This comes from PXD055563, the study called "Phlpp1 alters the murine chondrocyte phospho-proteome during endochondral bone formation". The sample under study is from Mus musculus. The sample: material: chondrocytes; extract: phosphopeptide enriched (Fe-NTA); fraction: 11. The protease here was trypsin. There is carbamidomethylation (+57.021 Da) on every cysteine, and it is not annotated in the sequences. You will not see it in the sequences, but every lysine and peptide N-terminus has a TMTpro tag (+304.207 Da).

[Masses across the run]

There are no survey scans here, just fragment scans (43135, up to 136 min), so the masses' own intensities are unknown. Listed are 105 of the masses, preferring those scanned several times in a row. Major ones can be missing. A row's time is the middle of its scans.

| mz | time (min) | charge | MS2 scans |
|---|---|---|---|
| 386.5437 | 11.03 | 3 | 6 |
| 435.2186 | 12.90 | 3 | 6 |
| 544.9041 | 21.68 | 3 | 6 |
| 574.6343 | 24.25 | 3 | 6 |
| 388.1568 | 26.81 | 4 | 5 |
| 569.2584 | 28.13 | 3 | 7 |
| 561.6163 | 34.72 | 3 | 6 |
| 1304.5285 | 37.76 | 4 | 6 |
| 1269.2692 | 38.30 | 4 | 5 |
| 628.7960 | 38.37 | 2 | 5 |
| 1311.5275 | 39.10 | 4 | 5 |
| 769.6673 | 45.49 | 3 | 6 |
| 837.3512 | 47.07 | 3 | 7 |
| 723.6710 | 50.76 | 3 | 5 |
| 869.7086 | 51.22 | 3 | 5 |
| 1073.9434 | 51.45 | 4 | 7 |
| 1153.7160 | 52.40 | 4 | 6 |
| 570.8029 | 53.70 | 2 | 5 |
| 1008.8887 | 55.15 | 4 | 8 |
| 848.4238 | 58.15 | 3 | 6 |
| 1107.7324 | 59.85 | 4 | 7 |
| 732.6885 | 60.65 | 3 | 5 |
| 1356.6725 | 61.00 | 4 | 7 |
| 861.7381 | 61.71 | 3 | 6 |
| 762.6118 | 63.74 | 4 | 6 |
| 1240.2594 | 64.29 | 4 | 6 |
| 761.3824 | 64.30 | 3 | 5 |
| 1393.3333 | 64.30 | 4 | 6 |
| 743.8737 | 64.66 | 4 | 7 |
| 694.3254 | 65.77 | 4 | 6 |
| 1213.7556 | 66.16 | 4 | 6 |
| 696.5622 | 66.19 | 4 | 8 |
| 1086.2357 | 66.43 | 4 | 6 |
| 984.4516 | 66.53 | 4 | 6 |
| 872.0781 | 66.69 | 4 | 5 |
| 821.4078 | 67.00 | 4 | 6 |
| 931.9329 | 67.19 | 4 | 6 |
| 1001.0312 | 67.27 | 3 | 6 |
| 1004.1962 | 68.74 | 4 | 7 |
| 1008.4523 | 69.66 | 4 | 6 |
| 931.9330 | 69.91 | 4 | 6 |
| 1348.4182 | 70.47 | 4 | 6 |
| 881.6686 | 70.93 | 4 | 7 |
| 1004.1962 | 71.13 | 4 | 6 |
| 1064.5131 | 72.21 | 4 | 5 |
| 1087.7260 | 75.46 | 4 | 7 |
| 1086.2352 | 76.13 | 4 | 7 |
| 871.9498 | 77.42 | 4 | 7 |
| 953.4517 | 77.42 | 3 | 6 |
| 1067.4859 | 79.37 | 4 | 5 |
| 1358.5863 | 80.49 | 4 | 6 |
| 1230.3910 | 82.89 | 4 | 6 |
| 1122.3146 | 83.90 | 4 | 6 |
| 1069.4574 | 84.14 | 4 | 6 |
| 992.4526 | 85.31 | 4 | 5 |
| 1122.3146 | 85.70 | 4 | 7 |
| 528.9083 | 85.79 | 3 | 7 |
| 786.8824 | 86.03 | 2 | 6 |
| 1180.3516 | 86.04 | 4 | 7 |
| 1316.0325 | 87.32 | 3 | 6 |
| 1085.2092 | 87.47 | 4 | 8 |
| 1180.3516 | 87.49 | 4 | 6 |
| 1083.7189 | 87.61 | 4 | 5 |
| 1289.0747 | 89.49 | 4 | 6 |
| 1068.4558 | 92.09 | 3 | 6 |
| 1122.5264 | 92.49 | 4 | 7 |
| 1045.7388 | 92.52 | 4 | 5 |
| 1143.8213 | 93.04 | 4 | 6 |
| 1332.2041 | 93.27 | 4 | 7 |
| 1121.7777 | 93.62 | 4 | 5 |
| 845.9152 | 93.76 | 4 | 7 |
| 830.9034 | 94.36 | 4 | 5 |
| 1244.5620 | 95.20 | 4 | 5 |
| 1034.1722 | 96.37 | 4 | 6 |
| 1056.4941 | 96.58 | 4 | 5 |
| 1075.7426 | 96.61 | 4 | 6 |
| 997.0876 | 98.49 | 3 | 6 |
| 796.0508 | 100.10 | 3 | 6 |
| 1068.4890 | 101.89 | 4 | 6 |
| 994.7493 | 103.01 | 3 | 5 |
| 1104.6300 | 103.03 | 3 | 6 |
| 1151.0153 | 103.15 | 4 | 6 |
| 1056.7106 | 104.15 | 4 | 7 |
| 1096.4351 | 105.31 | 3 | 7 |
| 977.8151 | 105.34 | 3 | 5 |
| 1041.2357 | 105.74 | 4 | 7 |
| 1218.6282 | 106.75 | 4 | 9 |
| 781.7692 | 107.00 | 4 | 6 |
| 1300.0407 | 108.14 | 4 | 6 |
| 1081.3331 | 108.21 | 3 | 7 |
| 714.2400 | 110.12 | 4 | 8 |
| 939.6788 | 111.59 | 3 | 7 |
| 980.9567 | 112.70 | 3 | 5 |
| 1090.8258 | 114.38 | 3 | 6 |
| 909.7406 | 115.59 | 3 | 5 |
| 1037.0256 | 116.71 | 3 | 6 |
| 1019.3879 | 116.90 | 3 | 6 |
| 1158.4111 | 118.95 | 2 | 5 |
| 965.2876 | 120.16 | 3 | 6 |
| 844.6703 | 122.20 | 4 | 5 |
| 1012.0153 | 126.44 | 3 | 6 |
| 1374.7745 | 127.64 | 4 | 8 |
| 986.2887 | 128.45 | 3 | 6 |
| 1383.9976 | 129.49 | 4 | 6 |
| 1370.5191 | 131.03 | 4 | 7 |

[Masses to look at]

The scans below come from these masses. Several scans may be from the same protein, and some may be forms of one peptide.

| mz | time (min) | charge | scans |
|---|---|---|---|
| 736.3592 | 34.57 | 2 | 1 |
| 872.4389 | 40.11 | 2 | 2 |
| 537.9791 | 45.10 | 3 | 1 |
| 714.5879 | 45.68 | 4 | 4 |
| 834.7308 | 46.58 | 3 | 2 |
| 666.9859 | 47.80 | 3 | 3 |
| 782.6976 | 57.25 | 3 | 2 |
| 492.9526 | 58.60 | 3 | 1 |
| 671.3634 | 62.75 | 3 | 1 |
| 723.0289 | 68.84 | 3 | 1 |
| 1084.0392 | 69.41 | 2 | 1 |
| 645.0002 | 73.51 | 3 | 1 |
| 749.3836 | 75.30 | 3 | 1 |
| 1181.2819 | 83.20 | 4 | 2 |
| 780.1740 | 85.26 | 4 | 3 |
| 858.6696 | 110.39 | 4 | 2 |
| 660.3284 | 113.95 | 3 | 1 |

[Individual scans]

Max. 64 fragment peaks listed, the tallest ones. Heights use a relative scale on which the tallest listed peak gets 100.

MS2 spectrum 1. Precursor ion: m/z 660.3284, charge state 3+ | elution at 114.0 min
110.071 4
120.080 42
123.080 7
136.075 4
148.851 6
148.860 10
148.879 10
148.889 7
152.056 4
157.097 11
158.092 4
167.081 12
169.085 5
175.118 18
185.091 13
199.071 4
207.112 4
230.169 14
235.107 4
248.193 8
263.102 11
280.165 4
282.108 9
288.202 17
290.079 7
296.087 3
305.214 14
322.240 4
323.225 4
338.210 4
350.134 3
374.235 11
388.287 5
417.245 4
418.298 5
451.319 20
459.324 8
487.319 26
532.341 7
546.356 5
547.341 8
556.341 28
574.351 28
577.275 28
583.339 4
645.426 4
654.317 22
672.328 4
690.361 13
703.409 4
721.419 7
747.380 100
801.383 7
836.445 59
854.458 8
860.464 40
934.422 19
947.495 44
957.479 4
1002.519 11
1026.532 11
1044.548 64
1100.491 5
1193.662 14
Best candidate: S[+79.9663]LSFDPSLGLCELR with an M+1 precursor
Confidence in the match: 99%
Protein: E3 ubiquitin-protein ligase Mdm2 (Mdm2, P23804)
What each peak is: {"y1": 175.12, "y2": 288.20, "y3": 417.25, "y4": 577.28, "y5": 690.36, "y6": 747.38, "y7": 860.46, "y8": 947.50, "y9": 1044.55, "b3": 672.33, "b5": 934.42, "y1-NH3": 158.09, "y9-H2O": 1026.53, "b2-H3PO4": 487.32, "b3-H3PO4": 574.35, "b4-H3PO4": 721.42, "b4-H2O": 801.38, "b5-H3PO4": 836.45, "b7-H2O": 1100.49, "precursor-NH3+++": 654.32, "internal PS-CO": 157.10, "internal PS-H2O": 167.08, "internal PS": 185.09, "internal SF-CO": 207.11, "internal SF": 235.11, "internal FD": 263.10, "internal CE": 290.08, "internal SFD": 350.13, "imm. F": 120.08, "cleaved tag": 305.21}

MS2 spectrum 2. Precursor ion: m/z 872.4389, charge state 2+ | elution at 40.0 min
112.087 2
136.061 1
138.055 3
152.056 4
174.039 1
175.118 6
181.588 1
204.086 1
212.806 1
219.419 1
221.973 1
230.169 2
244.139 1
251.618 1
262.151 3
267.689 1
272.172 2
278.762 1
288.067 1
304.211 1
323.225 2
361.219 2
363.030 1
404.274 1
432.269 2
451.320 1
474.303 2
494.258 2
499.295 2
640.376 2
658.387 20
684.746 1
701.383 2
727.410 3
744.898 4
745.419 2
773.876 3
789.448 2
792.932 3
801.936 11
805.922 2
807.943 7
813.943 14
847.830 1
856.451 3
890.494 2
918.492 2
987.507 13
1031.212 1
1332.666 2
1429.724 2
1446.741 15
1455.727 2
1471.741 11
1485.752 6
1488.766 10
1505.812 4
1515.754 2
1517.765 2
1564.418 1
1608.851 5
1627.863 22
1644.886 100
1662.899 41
Best candidate: QGSGRES[+79.9663]PSLVSR
Confidence in the match: 80%
Next best: QGS[+79.9663]GRESPSLVSR (10%)
The doubt is over which residue is modified.
Protein: Ataxin-2-like protein (Atxn2l, Q7TQH0)
What each peak is for the leading candidate: {"y1": 175.12, "y2": 262.15, "y3": 361.22, "y4": 474.30, "y6": 658.39, "y2-H2O": 244.14, "y6-H2O": 640.38, "y7-H3PO4": 727.41, "y8-H3PO4": 856.45, "imm. R-NH3": 112.09}

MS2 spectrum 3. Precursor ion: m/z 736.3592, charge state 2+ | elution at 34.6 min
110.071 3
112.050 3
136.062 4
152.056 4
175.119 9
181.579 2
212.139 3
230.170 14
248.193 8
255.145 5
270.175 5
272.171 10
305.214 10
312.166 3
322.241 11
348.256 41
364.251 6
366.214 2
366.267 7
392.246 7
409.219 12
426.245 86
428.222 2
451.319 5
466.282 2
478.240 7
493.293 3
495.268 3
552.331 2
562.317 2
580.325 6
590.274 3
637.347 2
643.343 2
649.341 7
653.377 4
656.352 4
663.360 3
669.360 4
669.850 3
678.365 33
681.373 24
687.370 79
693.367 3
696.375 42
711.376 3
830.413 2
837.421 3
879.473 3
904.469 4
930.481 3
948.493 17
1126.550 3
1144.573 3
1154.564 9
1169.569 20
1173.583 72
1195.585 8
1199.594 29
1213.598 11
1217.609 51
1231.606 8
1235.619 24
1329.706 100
Best candidate: STSTPTS[+79.9663]PGPR
Confidence in the match: 99%
Protein: Ataxin-2-like protein (Atxn2l, Q7TQH0)
What each peak is: {"y1": 175.12, "y2": 272.17, "y4": 426.25, "b1": 392.25, "b2": 493.29, "b3": 580.33, "b4": 681.37, "b6": 879.47, "y2-NH3": 255.15, "y3-NH3": 312.17, "y4-NH3": 409.22, "y5-H3PO4": 495.27, "y7-H3PO4": 693.37, "b3-H2O": 562.32, "b4-H2O": 663.36, "b7-H3PO4": 948.49, "a1": 364.25, "a3": 552.33, "a4": 653.38, "precursor-H3PO4++": 687.37, "cleaved tag": 305.21}

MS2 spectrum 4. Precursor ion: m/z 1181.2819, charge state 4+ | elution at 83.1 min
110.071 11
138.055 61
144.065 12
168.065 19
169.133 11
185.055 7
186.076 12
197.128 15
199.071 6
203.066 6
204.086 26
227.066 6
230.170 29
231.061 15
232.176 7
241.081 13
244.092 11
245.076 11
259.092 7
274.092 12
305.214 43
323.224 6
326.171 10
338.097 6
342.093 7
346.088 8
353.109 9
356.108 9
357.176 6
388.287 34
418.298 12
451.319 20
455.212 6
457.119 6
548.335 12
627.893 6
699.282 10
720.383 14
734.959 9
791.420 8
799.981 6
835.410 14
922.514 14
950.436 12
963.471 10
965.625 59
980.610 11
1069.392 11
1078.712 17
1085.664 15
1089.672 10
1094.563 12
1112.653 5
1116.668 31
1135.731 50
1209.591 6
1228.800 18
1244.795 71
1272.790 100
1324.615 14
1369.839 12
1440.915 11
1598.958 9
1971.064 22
Best candidate: LKDLGHPVEEEDES[+79.9663]GDQEDDDDEIDDGDKDQDI
Confidence in the match: 90%
Protein: General vesicular transport factor p115 (Uso1, Q9Z1Z0)
What each peak is: {"y5": 922.51, "y7": 1094.56, "y8": 1209.59, "y9": 1324.62, "b1": 418.30, "b3": 965.63, "b4": 1078.71, "b5": 1135.73, "b6": 1272.79, "b7": 1369.84, "b8++": 734.96, "b12": 1971.06, "y3-H2O": 357.18, "b6-H2O++": 627.89, "a6": 1244.80, "internal PVE": 326.17, "internal DDD": 346.09, "internal PVEE": 455.21, "internal PVEEED": 699.28, "internal DGDK": 720.38, "internal DKDQ": 791.42, "imm. H": 110.07, "cleaved tag": 305.21}

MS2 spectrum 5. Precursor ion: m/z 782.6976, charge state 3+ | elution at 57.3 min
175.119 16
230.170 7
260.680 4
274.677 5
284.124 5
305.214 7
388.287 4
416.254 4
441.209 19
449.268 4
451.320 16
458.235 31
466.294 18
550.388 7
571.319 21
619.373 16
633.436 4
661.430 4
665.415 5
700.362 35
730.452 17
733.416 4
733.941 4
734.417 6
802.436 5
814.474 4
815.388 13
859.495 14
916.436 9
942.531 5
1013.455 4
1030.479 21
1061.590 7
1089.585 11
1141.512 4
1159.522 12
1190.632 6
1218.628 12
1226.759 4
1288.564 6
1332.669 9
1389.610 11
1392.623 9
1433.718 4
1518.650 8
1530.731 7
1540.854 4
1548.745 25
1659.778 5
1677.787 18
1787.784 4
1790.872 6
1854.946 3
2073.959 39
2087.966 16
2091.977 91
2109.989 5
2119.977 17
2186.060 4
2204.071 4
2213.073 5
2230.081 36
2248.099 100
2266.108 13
Best candidate: RSIS[+79.9663]ETEENTDELPGER
Confidence in the match: 98%
Protein: E3 ubiquitin-protein ligase Mdm2 (Mdm2, P23804)
What each peak is: {"y1": 175.12, "y4": 458.24, "y5": 571.32, "y6": 700.36, "y7": 815.39, "y8": 916.44, "y9": 1030.48, "y10": 1159.52, "y11": 1288.56, "y12": 1389.61, "y13": 1518.65, "b2++": 274.68, "b3": 661.43, "y4-NH3": 441.21, "y9-NH3": 1013.46, "y10-H2O": 1141.51, "y16-H3PO4": 1787.78, "b4-H3PO4": 730.45, "b5-H3PO4": 859.50, "b7-H3PO4": 1089.59, "b8-H3PO4": 1218.63, "b9-H3PO4": 1332.67, "b10-H3PO4": 1433.72, "b11-H3PO4": 1548.75, "b12-H3PO4": 1677.79, "b13-H3PO4": 1790.87, "a3": 633.44, "internal PGE": 284.12, "cleaved tag": 305.21}

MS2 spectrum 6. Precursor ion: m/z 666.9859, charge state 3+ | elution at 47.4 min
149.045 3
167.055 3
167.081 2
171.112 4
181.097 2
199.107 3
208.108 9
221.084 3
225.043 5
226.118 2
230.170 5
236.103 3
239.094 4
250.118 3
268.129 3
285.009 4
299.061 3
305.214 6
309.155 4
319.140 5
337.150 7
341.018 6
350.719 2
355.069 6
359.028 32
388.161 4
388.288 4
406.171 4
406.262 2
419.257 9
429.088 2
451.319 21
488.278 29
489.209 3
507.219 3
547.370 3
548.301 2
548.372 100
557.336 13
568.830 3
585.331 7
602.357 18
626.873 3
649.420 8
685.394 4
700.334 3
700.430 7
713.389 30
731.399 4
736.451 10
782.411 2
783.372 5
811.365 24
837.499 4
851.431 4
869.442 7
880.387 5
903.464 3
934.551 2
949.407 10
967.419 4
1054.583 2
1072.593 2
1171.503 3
Best candidate: NS[+79.9663]PQSS[+79.9663]PTSTPK
Confidence in the match: 60%
Next best: NS[+79.9663]PQS[+79.9663]SPTSTPK (35%)
The doubt is over which residue is modified.
Protein: Influenza virus NS1A-binding protein homolog (Ivns1abp, Q920Q8)
What each peak is for the leading candidate: {"y1": 451.32, "y2": 548.37, "y3": 649.42, "y4": 736.45, "y5": 837.50, "y6": 934.55, "b1": 419.26, "b4": 811.37, "b2-H3PO4": 488.28, "b3-H3PO4": 585.33, "b4-H3PO4": 713.39, "b5-H2O": 880.39, "b6-H3PO4": 967.42, "a4": 783.37, "internal PT-CO": 171.11, "internal PT-H2O": 181.10, "internal PT": 199.11, "internal PQ": 226.12, "cleaved tag": 305.21}

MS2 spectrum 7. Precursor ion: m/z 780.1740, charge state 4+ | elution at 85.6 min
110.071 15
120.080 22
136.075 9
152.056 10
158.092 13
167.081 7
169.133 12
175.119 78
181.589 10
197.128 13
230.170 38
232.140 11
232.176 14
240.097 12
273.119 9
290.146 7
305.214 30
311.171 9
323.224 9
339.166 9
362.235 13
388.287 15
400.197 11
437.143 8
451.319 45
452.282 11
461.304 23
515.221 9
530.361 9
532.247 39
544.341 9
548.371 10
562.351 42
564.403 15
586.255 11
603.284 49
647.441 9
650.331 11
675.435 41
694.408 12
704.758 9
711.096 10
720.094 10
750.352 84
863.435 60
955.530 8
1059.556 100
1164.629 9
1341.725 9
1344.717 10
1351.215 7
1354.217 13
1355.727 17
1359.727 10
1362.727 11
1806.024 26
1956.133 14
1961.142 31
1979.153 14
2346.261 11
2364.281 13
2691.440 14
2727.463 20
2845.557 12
Best candidate: GVTIPYRPKPSSS[+79.9663]PVIFAGGQDR
Confidence in the match: 60%
Next best: GVTIPYRPKPSS[+79.9663]SPVIFAGGQDR (20%); GVTIPYRPKPS[+79.9663]SSPVIFAGGQDR (15%)
The doubt is over which residue is modified.
Protein: Poly(rC)-binding protein 2 (Pcbp2, Q61990)
What each peak is for the leading candidate: {"y1": 175.12, "y2": 290.15, "y5": 532.25, "y6": 603.28, "y7": 750.35, "y8": 863.44, "y10": 1059.56, "b1": 362.24, "b2": 461.30, "b3": 562.35, "b4": 675.44, "y1-NH3": 158.09, "y2-NH3": 273.12, "y3-H2O": 400.20, "y5-NH3": 515.22, "y6-NH3": 586.26, "b3-H2O": 544.34, "b13-H3PO4": 1961.14, "b20-H2O++": 1341.73, "b22-H3PO4": 2845.56, "a4": 647.44, "internal PV-CO": 169.13, "internal PV": 197.13, "internal PK": 530.36, "imm. F": 120.08, "imm. Y": 136.08, "cleaved tag": 305.21}

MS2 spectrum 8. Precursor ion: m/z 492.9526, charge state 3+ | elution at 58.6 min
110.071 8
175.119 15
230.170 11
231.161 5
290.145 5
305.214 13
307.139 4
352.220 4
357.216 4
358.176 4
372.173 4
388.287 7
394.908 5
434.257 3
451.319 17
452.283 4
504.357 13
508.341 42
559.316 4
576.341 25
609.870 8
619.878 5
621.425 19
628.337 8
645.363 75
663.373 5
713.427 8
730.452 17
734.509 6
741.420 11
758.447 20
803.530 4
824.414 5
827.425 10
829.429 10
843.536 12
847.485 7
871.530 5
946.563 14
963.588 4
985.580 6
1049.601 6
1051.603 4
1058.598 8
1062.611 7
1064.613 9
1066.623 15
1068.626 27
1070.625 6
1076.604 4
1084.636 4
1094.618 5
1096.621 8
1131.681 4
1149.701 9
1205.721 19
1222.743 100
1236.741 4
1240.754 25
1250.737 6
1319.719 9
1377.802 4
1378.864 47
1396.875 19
Best candidate: RDS[+79.9663]IIGK
Confidence in the match: 99%
Protein: Ras GTPase-activating protein 3 (Rasa3, Q60790)
What each peak is: {"y1": 451.32, "y2": 508.34, "y3": 621.43, "y4": 734.51, "b1++": 231.16, "b2": 576.34, "b3++": 372.17, "y5-H3PO4": 803.53, "b2-NH3": 559.32, "b3-H3PO4": 645.36, "b4-H3PO4": 758.45, "b5-H3PO4": 871.53, "cleaved tag": 305.21}

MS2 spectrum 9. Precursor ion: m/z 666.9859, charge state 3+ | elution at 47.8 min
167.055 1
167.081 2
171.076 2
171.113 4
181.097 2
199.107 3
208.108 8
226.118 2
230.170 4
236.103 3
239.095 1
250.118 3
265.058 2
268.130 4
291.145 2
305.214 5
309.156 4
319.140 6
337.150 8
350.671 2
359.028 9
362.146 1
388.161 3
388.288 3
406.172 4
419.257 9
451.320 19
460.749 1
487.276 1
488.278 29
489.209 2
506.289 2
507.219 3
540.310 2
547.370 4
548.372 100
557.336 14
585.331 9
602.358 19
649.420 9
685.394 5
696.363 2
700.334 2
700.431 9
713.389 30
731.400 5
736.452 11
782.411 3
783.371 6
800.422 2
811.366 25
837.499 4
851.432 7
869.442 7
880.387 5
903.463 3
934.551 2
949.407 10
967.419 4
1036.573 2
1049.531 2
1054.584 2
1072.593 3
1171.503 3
Best candidate: NS[+79.9663]PQSS[+79.9663]PTSTPK
Confidence in the match: 90%
Protein: Influenza virus NS1A-binding protein homolog (Ivns1abp, Q920Q8)
What each peak is: {"y1": 451.32, "y2": 548.37, "y3": 649.42, "y4": 736.45, "y5": 837.50, "y6": 934.55, "b1": 419.26, "b4": 811.37, "b2-H3PO4": 488.28, "b3-H3PO4": 585.33, "b4-H3PO4": 713.39, "b5-H3PO4": 800.42, "b5-H2O": 880.39, "b6-H3PO4": 967.42, "a4": 783.37, "internal PT-CO": 171.11, "internal PT-H2O": 181.10, "internal PT": 199.11, "internal PQ": 226.12, "internal S[+79.9663]P": 265.06, "cleaved tag": 305.21}

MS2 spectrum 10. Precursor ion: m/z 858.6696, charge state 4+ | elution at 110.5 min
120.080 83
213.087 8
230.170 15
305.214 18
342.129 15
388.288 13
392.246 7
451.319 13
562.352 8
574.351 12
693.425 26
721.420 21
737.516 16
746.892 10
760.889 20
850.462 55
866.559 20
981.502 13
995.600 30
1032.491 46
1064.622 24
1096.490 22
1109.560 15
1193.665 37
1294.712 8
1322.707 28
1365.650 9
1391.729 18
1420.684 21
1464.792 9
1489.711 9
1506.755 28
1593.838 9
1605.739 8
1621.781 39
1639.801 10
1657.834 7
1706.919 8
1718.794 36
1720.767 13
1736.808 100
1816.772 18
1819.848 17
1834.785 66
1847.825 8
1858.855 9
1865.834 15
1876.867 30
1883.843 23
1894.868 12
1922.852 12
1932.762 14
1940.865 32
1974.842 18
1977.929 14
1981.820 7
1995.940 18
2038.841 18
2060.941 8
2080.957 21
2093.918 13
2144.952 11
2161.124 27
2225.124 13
Best candidate: SLS[+79.9663]FEMQPDELLEKPMSPM[+15.9949]QYAR
Confidence in the match: 55%
Next best: SLS[+79.9663]FEMQPDELLEKPM[+15.9949]SPMQYAR (30%)
The doubt is over which residue is modified.
Protein: Influenza virus NS1A-binding protein homolog (Ivns1abp, Q920Q8)
What each peak is for the leading candidate: {"y9": 1096.49, "y11": 1657.83, "y16": 2225.12, "b1": 392.25, "y9-CH4SO": 1032.49, "y10-CH4SO": 1464.79, "y11-CH4SO": 1593.84, "y11-H2O": 1639.80, "y12-CH4SO": 1706.92, "y16-CH4SO": 2161.12, "b3-H3PO4": 574.35, "b4-H3PO4": 721.42, "b5-H3PO4": 850.46, "b6-H3PO4": 981.50, "b7-H3PO4": 1109.56, "b18-H2O++": 1365.65, "internal PDE": 342.13, "imm. F": 120.08, "cleaved tag": 305.21}

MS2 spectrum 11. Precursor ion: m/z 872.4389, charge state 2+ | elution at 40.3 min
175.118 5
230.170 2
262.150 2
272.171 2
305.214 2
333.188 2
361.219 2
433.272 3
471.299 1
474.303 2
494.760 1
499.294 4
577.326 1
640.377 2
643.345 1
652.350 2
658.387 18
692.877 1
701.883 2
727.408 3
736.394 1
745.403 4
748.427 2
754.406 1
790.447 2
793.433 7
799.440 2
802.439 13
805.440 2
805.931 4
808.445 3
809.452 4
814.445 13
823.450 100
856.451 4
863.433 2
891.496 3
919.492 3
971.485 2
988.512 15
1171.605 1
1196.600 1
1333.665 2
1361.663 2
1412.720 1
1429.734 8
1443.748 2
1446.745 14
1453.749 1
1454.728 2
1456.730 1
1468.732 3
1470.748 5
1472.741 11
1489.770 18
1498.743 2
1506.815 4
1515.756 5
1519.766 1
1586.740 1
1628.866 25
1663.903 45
Best candidate: QGSGRES[+79.9663]PSLVSR
Confidence in the match: 99%
Protein: Ataxin-2-like protein (Atxn2l, Q7TQH0)
What each peak is: {"y1": 175.12, "y2": 262.15, "y3": 361.22, "y4": 474.30, "y6": 658.39, "b1": 433.27, "b3": 577.33, "b5": 790.45, "b6": 919.49, "y6-H2O": 640.38, "y7-H3PO4": 727.41, "y8-H3PO4": 856.45, "b7-H3PO4": 988.51, "b7-H3PO4++": 494.76, "b10-H3PO4++": 643.35, "b11-H3PO4++": 692.88, "b12-H3PO4++": 736.39, "a6": 891.50, "precursor-H3PO4++": 823.45, "precursor-H2O++": 863.43, "cleaved tag": 305.21}

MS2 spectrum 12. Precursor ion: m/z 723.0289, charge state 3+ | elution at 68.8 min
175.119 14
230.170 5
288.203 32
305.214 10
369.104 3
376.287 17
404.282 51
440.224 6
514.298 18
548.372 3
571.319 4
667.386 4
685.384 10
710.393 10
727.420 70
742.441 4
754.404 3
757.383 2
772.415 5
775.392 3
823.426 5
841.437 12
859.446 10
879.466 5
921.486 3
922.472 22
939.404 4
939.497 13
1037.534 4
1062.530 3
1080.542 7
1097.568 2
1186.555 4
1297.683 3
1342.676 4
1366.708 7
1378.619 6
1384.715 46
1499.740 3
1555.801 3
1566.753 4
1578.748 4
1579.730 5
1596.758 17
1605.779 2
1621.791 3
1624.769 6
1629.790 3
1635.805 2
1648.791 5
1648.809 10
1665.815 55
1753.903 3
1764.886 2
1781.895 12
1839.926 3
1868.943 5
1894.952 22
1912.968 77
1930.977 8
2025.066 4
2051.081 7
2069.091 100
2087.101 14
Best candidate: VPS[+79.9663]DSSLGTPDGRPELR
Confidence in the match: 95%
Protein: Cdc42-interacting protein 4 (Trip10, Q8CJ53)
What each peak is: {"y1": 175.12, "y2": 288.20, "y4": 514.30, "y6": 727.42, "y8": 939.50, "y10": 1097.57, "y12": 1297.68, "y13": 1384.72, "y14": 1499.74, "b1": 404.28, "y6-NH3": 710.39, "y8-H2O": 921.49, "y8-NH3": 922.47, "y10-NH3": 1080.54, "y13-H2O": 1366.71, "y16-H3PO4": 1665.82, "b4-H3PO4": 685.38, "b5-H3PO4": 772.42, "b6-H3PO4": 859.45, "b6-H2O": 939.40, "b11-H3PO4": 1342.68, "b13-H3PO4": 1555.80, "b15-H3PO4": 1781.90, "a1": 376.29, "internal GRPE": 440.22, "cleaved tag": 305.21}

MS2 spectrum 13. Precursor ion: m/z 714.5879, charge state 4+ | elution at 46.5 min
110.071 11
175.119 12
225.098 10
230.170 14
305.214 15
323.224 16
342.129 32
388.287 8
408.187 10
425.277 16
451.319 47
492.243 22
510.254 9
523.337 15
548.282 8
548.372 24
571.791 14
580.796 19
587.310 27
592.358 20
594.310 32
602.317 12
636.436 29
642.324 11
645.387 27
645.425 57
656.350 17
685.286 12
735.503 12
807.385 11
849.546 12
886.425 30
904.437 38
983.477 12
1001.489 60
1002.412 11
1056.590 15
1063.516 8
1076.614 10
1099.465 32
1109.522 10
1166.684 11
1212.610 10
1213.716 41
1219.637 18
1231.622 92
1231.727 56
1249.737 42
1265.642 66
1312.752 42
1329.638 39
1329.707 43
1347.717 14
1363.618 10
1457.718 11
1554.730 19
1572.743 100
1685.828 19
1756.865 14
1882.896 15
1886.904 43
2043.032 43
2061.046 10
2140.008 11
Best candidate: HSLSSESQAPEDIAPPGSS[+79.9663]PHANR
Confidence in the match: 75%
Next best: HSLSSESQAPEDIAPPGS[+79.9663]SPHANR (15%)
The doubt is over which residue is modified.
Protein: Epidermal growth factor receptor kinase substrate 8-like protein 2 (Eps8l2, Q99K30)
What each peak is for the leading candidate: {"y1": 175.12, "y5": 594.31, "y9": 1002.41, "y10": 1099.47, "b8++": 580.80, "b9": 1231.62, "b11": 1457.72, "b12": 1572.74, "b13": 1685.83, "b14": 1756.87, "y8-H3PO4": 807.39, "y9-H3PO4": 904.44, "y10-H3PO4": 1001.49, "b8-H2O++": 571.79, "b12-H2O": 1554.73, "internal PED": 342.13, "imm. H": 110.07, "cleaved tag": 305.21}

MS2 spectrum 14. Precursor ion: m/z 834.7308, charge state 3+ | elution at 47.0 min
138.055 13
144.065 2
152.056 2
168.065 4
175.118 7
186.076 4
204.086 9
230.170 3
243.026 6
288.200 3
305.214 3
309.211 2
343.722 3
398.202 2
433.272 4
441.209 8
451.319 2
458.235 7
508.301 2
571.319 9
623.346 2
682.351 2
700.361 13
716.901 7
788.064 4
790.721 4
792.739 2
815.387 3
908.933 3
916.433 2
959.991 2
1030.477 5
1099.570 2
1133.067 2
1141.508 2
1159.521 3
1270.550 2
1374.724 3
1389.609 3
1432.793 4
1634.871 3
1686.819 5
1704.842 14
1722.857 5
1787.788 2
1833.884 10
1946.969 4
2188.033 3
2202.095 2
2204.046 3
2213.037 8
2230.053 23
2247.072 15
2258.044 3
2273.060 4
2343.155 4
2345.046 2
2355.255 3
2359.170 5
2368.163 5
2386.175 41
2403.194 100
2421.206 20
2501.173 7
Relative to scan 5, this peptide measures about 156.10 Da heavier. The peaks in common include that scan's y4, y5, y6, y7, y8, y9, y10 and y12.
Best candidate: RRS[+79.9663]ISETEENTDELPGER
Confidence in the match: 90%
Next best: RRSIS[+79.9663]ETEENTDELPGER (10%)
The doubt is over which residue is modified.
Protein: E3 ubiquitin-protein ligase Mdm2 (Mdm2, P23804)
What each peak is for the leading candidate: {"y1": 175.12, "y4": 458.24, "y5": 571.32, "y6": 700.36, "y7": 815.39, "y8": 916.43, "y9": 1030.48, "y10": 1159.52, "y12": 1389.61, "b2++": 309.21, "y4-NH3": 441.21, "y6-H2O": 682.35, "y10-H2O": 1141.51, "y11-H2O": 1270.55, "y16-H3PO4": 1787.79, "b3-H3PO4++": 343.72, "b6-H3PO4++": 508.30, "b8-H3PO4++": 623.35, "b9-H3PO4": 1374.72, "b12-H3PO4": 1704.84, "b13-H3PO4": 1833.88, "b14-H3PO4": 1946.97, "cleaved tag": 305.21}

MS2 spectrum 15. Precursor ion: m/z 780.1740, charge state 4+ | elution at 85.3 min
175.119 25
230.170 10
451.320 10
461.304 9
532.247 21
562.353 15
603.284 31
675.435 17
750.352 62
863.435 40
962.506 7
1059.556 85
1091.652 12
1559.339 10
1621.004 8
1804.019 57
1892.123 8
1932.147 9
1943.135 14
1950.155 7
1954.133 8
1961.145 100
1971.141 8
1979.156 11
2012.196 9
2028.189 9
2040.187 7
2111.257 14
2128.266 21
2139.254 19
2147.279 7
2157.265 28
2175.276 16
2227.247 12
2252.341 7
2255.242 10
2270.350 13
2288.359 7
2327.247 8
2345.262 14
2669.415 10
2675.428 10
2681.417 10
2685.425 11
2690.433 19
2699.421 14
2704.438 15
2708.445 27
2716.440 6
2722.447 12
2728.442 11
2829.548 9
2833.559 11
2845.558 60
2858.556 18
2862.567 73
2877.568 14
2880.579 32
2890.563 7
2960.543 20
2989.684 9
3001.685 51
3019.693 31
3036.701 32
Best candidate: GVTIPYRPKPSSS[+79.9663]PVIFAGGQDR
Confidence in the match: 90%
Next best: GVTIPYRPKPSS[+79.9663]SPVIFAGGQDR (5%)
The doubt is over which residue is modified.
Protein: Poly(rC)-binding protein 2 (Pcbp2, Q61990)
What each peak is for the leading candidate: {"y1": 175.12, "y5": 532.25, "y6": 603.28, "y7": 750.35, "y8": 863.44, "y9": 962.51, "y10": 1059.56, "b2": 461.30, "b3": 562.35, "b4": 675.44, "b7": 1091.65, "b9": 1621.00, "b12": 1892.12, "b15": 2255.24, "y19-H3PO4": 2345.26, "b13-H3PO4": 1961.15, "b15-H3PO4": 2157.27, "b16-H3PO4": 2270.35, "a15": 2227.25, "precursor++": 1559.34}

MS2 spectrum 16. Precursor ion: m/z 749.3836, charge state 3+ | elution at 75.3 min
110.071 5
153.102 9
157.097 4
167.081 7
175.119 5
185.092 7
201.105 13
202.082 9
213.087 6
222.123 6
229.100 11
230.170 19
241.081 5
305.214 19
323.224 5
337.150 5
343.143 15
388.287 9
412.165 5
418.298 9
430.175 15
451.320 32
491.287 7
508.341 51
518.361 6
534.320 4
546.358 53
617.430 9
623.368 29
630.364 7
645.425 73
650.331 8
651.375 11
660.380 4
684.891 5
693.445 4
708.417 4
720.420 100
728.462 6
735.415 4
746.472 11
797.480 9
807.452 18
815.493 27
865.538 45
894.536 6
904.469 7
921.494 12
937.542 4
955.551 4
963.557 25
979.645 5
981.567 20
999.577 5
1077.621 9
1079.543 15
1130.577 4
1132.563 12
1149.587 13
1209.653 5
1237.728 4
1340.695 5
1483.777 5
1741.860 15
Best candidate: QLVTS[+79.9663]PSPMNSPDGK
Confidence in the match: 95%
Protein: DNA-binding protein RFX7 (Rfx7, F8VPJ6)
What each peak is: {"y1": 451.32, "y2": 508.34, "y3": 623.37, "y4": 720.42, "y5": 807.45, "y6": 921.49, "y8": 1149.59, "b2": 546.36, "b3": 645.43, "b4": 746.47, "y6-NH3": 904.47, "y8-NH3": 1132.56, "b4-H2O": 728.46, "b5-H3PO4": 815.49, "b7-H3PO4": 999.58, "b7-H2O": 1079.54, "a2": 518.36, "a3": 617.43, "internal PS-CO": 157.10, "internal PS-H2O": 167.08, "internal PS": 185.09, "internal PM-CO": 201.11, "internal NS": 202.08, "internal PD": 213.09, "internal PM": 229.10, "internal PMN": 343.14, "internal SPMN": 430.18, "cleaved tag": 305.21}

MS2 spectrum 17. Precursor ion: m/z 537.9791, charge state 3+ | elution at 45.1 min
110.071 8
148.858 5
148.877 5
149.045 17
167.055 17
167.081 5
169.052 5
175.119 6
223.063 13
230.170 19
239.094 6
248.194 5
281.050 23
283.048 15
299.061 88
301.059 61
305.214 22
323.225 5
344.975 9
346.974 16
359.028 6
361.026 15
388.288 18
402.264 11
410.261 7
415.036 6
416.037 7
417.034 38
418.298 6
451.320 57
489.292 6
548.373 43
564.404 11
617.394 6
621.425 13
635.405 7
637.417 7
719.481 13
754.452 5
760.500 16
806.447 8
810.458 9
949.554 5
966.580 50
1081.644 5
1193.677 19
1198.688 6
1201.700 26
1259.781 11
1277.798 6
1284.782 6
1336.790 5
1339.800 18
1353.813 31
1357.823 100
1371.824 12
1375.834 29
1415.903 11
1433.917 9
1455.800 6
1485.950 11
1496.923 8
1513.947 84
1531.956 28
Best candidate: LSVRHS[+79.9663]PK
Confidence in the match: 95%
Protein: Epidermal growth factor receptor kinase substrate 8-like protein 2 (Eps8l2, Q99K30)
What each peak is: {"y1": 451.32, "y2": 548.37, "b1": 418.30, "b4": 760.50, "y3-H3PO4": 617.39, "y4-H3PO4": 754.45, "b6-H3PO4": 966.58, "imm. H": 110.07, "cleaved tag": 305.21}

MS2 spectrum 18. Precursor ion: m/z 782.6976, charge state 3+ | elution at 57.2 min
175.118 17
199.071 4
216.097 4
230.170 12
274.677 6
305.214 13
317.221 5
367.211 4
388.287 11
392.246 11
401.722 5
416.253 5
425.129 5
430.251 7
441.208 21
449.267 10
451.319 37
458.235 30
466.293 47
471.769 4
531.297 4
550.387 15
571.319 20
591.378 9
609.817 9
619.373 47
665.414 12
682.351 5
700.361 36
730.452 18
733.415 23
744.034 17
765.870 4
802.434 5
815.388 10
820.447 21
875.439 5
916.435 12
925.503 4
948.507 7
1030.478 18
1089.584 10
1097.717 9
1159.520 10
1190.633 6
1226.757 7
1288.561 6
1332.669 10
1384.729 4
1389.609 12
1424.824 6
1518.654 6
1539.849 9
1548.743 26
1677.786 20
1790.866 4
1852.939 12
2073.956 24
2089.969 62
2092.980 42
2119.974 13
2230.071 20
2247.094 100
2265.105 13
Same precursor as scan 5 and at about the same time. Recurring here: scan 5's y6, y7, y8, y9, y10, y11, y12 and y13.
Best candidate: RSIS[+79.9663]ETEENTDELPGER
Confidence in the match: 95%
Protein: E3 ubiquitin-protein ligase Mdm2 (Mdm2, P23804)
What each peak is: {"y1": 175.12, "y4": 458.24, "y5": 571.32, "y6": 700.36, "y7": 815.39, "y8": 916.44, "y9": 1030.48, "y10": 1159.52, "y11": 1288.56, "y12": 1389.61, "y13": 1518.65, "b2++": 274.68, "y4-NH3": 441.21, "y6-H2O": 682.35, "b4-H3PO4": 730.45, "b5-H3PO4++": 430.25, "b7-H3PO4": 1089.58, "b8-H3PO4++": 609.82, "b9-H3PO4": 1332.67, "b11-H3PO4": 1548.74, "b12-H3PO4": 1677.79, "b13-H3PO4": 1790.87, "cleaved tag": 305.21}

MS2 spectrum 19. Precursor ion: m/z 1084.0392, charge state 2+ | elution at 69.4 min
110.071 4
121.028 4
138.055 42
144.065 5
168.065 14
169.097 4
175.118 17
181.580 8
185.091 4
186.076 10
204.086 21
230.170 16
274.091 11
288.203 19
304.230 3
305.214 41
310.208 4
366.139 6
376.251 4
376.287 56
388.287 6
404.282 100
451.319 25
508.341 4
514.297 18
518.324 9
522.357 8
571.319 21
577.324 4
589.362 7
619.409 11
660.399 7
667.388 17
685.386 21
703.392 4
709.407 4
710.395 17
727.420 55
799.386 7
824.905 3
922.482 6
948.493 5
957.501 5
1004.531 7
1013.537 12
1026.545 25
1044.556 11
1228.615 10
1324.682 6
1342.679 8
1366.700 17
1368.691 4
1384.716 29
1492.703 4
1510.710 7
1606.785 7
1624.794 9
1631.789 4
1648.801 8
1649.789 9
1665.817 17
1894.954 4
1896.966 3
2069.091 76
Best candidate: VPSDSSLGT[+79.9663]PDGRPELR
Confidence in the match: 40%
Next best: VPSDS[+79.9663]SLGTPDGRPELR (30%); VPSDSS[+79.9663]LGTPDGRPELR (15%); VPS[+79.9663]DSSLGTPDGRPELR (5%)
The doubt is over which residue is modified.
Protein: Cdc42-interacting protein 4 (Trip10, Q8CJ53)
What each peak is for the leading candidate: {"y1": 175.12, "y2": 288.20, "y4": 514.30, "y6": 727.42, "b1": 404.28, "b4": 703.39, "y6-H2O": 709.41, "y6-NH3": 710.40, "y13-H3PO4": 1366.70, "y16-H3PO4": 1665.82, "b4-H2O": 685.39, "b11-H3PO4": 1342.68, "a1": 376.29, "cleaved tag": 305.21}

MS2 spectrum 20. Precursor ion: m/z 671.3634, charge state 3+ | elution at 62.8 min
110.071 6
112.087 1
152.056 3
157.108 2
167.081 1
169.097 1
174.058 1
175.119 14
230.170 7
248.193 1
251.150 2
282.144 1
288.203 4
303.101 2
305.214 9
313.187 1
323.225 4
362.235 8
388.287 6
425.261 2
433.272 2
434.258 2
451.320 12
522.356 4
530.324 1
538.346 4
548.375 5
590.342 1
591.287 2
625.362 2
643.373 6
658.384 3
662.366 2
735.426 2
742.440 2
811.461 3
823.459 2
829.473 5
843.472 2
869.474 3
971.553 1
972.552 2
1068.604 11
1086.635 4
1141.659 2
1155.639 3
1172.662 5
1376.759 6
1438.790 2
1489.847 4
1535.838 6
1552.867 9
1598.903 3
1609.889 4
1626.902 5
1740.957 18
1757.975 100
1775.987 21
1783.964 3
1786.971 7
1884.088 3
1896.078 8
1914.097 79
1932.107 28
Best candidate: GPPSVSPPRQS[+79.9663]LHLR
Confidence in the match: 99%
Protein: Platelet endothelial aggregation receptor 1 (Pear1, Q8VIK5)
What each peak is: {"y1": 175.12, "y2": 288.20, "y3": 425.26, "y4": 538.35, "b1": 362.24, "b4": 643.37, "b5": 742.44, "b6": 829.47, "b9++": 590.34, "y1-H2O": 157.11, "y6-H3PO4": 735.43, "y10-H3PO4": 1172.66, "y14-H3PO4": 1552.87, "b4-H2O": 625.36, "b6-H2O": 811.46, "b11-H3PO4": 1376.76, "b12-H3PO4": 1489.85, "b13-H3PO4": 1626.90, "imm. H": 110.07, "imm. R-NH3": 112.09, "cleaved tag": 305.21}

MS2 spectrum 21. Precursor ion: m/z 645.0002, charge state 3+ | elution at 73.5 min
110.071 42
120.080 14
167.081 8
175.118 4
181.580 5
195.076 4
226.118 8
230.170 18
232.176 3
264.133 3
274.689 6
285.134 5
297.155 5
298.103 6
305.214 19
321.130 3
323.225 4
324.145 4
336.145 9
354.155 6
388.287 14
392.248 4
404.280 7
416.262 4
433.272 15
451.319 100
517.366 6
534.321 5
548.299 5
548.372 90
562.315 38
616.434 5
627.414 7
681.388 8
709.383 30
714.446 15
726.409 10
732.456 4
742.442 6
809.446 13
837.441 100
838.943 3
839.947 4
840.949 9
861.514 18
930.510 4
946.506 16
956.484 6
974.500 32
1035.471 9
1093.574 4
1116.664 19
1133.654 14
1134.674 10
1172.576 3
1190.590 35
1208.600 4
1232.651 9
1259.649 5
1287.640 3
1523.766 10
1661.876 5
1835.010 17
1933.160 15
Best candidate: QEFQHFS[+79.9663]PPK
Confidence in the match: 99%
Protein: Protein Shroom4 (Shroom4, Q1W617)
What each peak is: {"y1": 451.32, "y2": 548.37, "y2++": 274.69, "b1": 433.27, "b2": 562.32, "b3": 709.38, "b4": 837.44, "b5": 974.50, "y3-H2O": 627.41, "y4-H3PO4": 714.45, "y5-H3PO4": 861.51, "b5-H2O": 956.48, "b7-H3PO4": 1190.59, "b8-H3PO4": 1287.64, "a2": 534.32, "a3": 681.39, "a4": 809.45, "a5": 946.51, "internal HF": 285.13, "imm. H": 110.07, "imm. F": 120.08, "cleaved tag": 305.21}

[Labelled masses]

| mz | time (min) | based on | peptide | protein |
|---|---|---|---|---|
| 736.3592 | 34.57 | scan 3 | STSTPTS[+79.9663]PGPR | Atxn2l |
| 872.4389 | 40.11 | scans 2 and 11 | QGSGRES[+79.9663]PSLVSR | Atxn2l |
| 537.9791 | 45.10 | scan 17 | LSVRHS[+79.9663]PK | Eps8l2 |
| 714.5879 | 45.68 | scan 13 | HSLSSESQAPEDIAPPGSS[+79.9663]PHANR (site uncertain) | Eps8l2 |
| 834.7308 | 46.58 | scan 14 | RRS[+79.9663]ISETEENTDELPGER (site uncertain) | Mdm2 |
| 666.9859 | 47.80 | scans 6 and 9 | NS[+79.9663]PQSS[+79.9663]PTSTPK | Ivns1abp |
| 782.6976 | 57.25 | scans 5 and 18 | RSIS[+79.9663]ETEENTDELPGER | Mdm2 |
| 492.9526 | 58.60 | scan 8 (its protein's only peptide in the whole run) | RDS[+79.9663]IIGK | Rasa3 (rests on one peptide) |
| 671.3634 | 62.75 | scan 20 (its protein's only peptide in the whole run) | GPPSVSPPRQS[+79.9663]LHLR | Pear1 (rests on one peptide) |
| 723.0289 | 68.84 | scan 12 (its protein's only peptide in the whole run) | VPS[+79.9663]DSSLGTPDGRPELR | Trip10 (rests on one peptide) |
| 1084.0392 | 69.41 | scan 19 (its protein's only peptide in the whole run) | VPSDSSLGT[+79.9663]PDGRPELR (site uncertain) | Trip10 (rests on one peptide) |
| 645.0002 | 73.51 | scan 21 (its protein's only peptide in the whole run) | QEFQHFS[+79.9663]PPK | Shroom4 (rests on one peptide) |
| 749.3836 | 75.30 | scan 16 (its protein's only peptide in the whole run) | QLVTS[+79.9663]PSPMNSPDGK | Rfx7 (rests on one peptide) |
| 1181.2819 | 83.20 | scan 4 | LKDLGHPVEEEDES[+79.9663]GDQEDDDDEIDDGDKDQDI | Uso1 |
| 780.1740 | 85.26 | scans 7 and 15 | GVTIPYRPKPSSS[+79.9663]PVIFAGGQDR (site uncertain) | Pcbp2 |
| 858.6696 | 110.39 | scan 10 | SLS[+79.9663]FEMQPDELLEKPMSPM[+15.9949]QYAR (site uncertain) | Ivns1abp |
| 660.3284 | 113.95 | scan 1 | S[+79.9663]LSFDPSLGLCELR with an M+1 precursor | Mdm2 |

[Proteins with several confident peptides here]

- Scans 1, 5, 14 and 18: 3 peptides of E3 ubiquitin-protein ligase Mdm2 (Mdm2, P23804). These scans cover residues 159-176 and 183-196 of its 489 residues.
- Scans 2, 3 and 11: 2 peptides of Ataxin-2-like protein (Atxn2l, Q7TQH0). These scans cover residues 331-343 and 681-691 of its 1049 residues.
- Scans 6, 9 and 10: 2 peptides of Influenza virus NS1A-binding protein homolog (Ivns1abp, Q920Q8). These scans cover residues 321-332 and 336-358 of its 642 residues.
- Scans 13 and 17: 2 peptides of Epidermal growth factor receptor kinase substrate 8-like protein 2 (Eps8l2, Q99K30). These scans cover residues 457-488 of its 729 residues.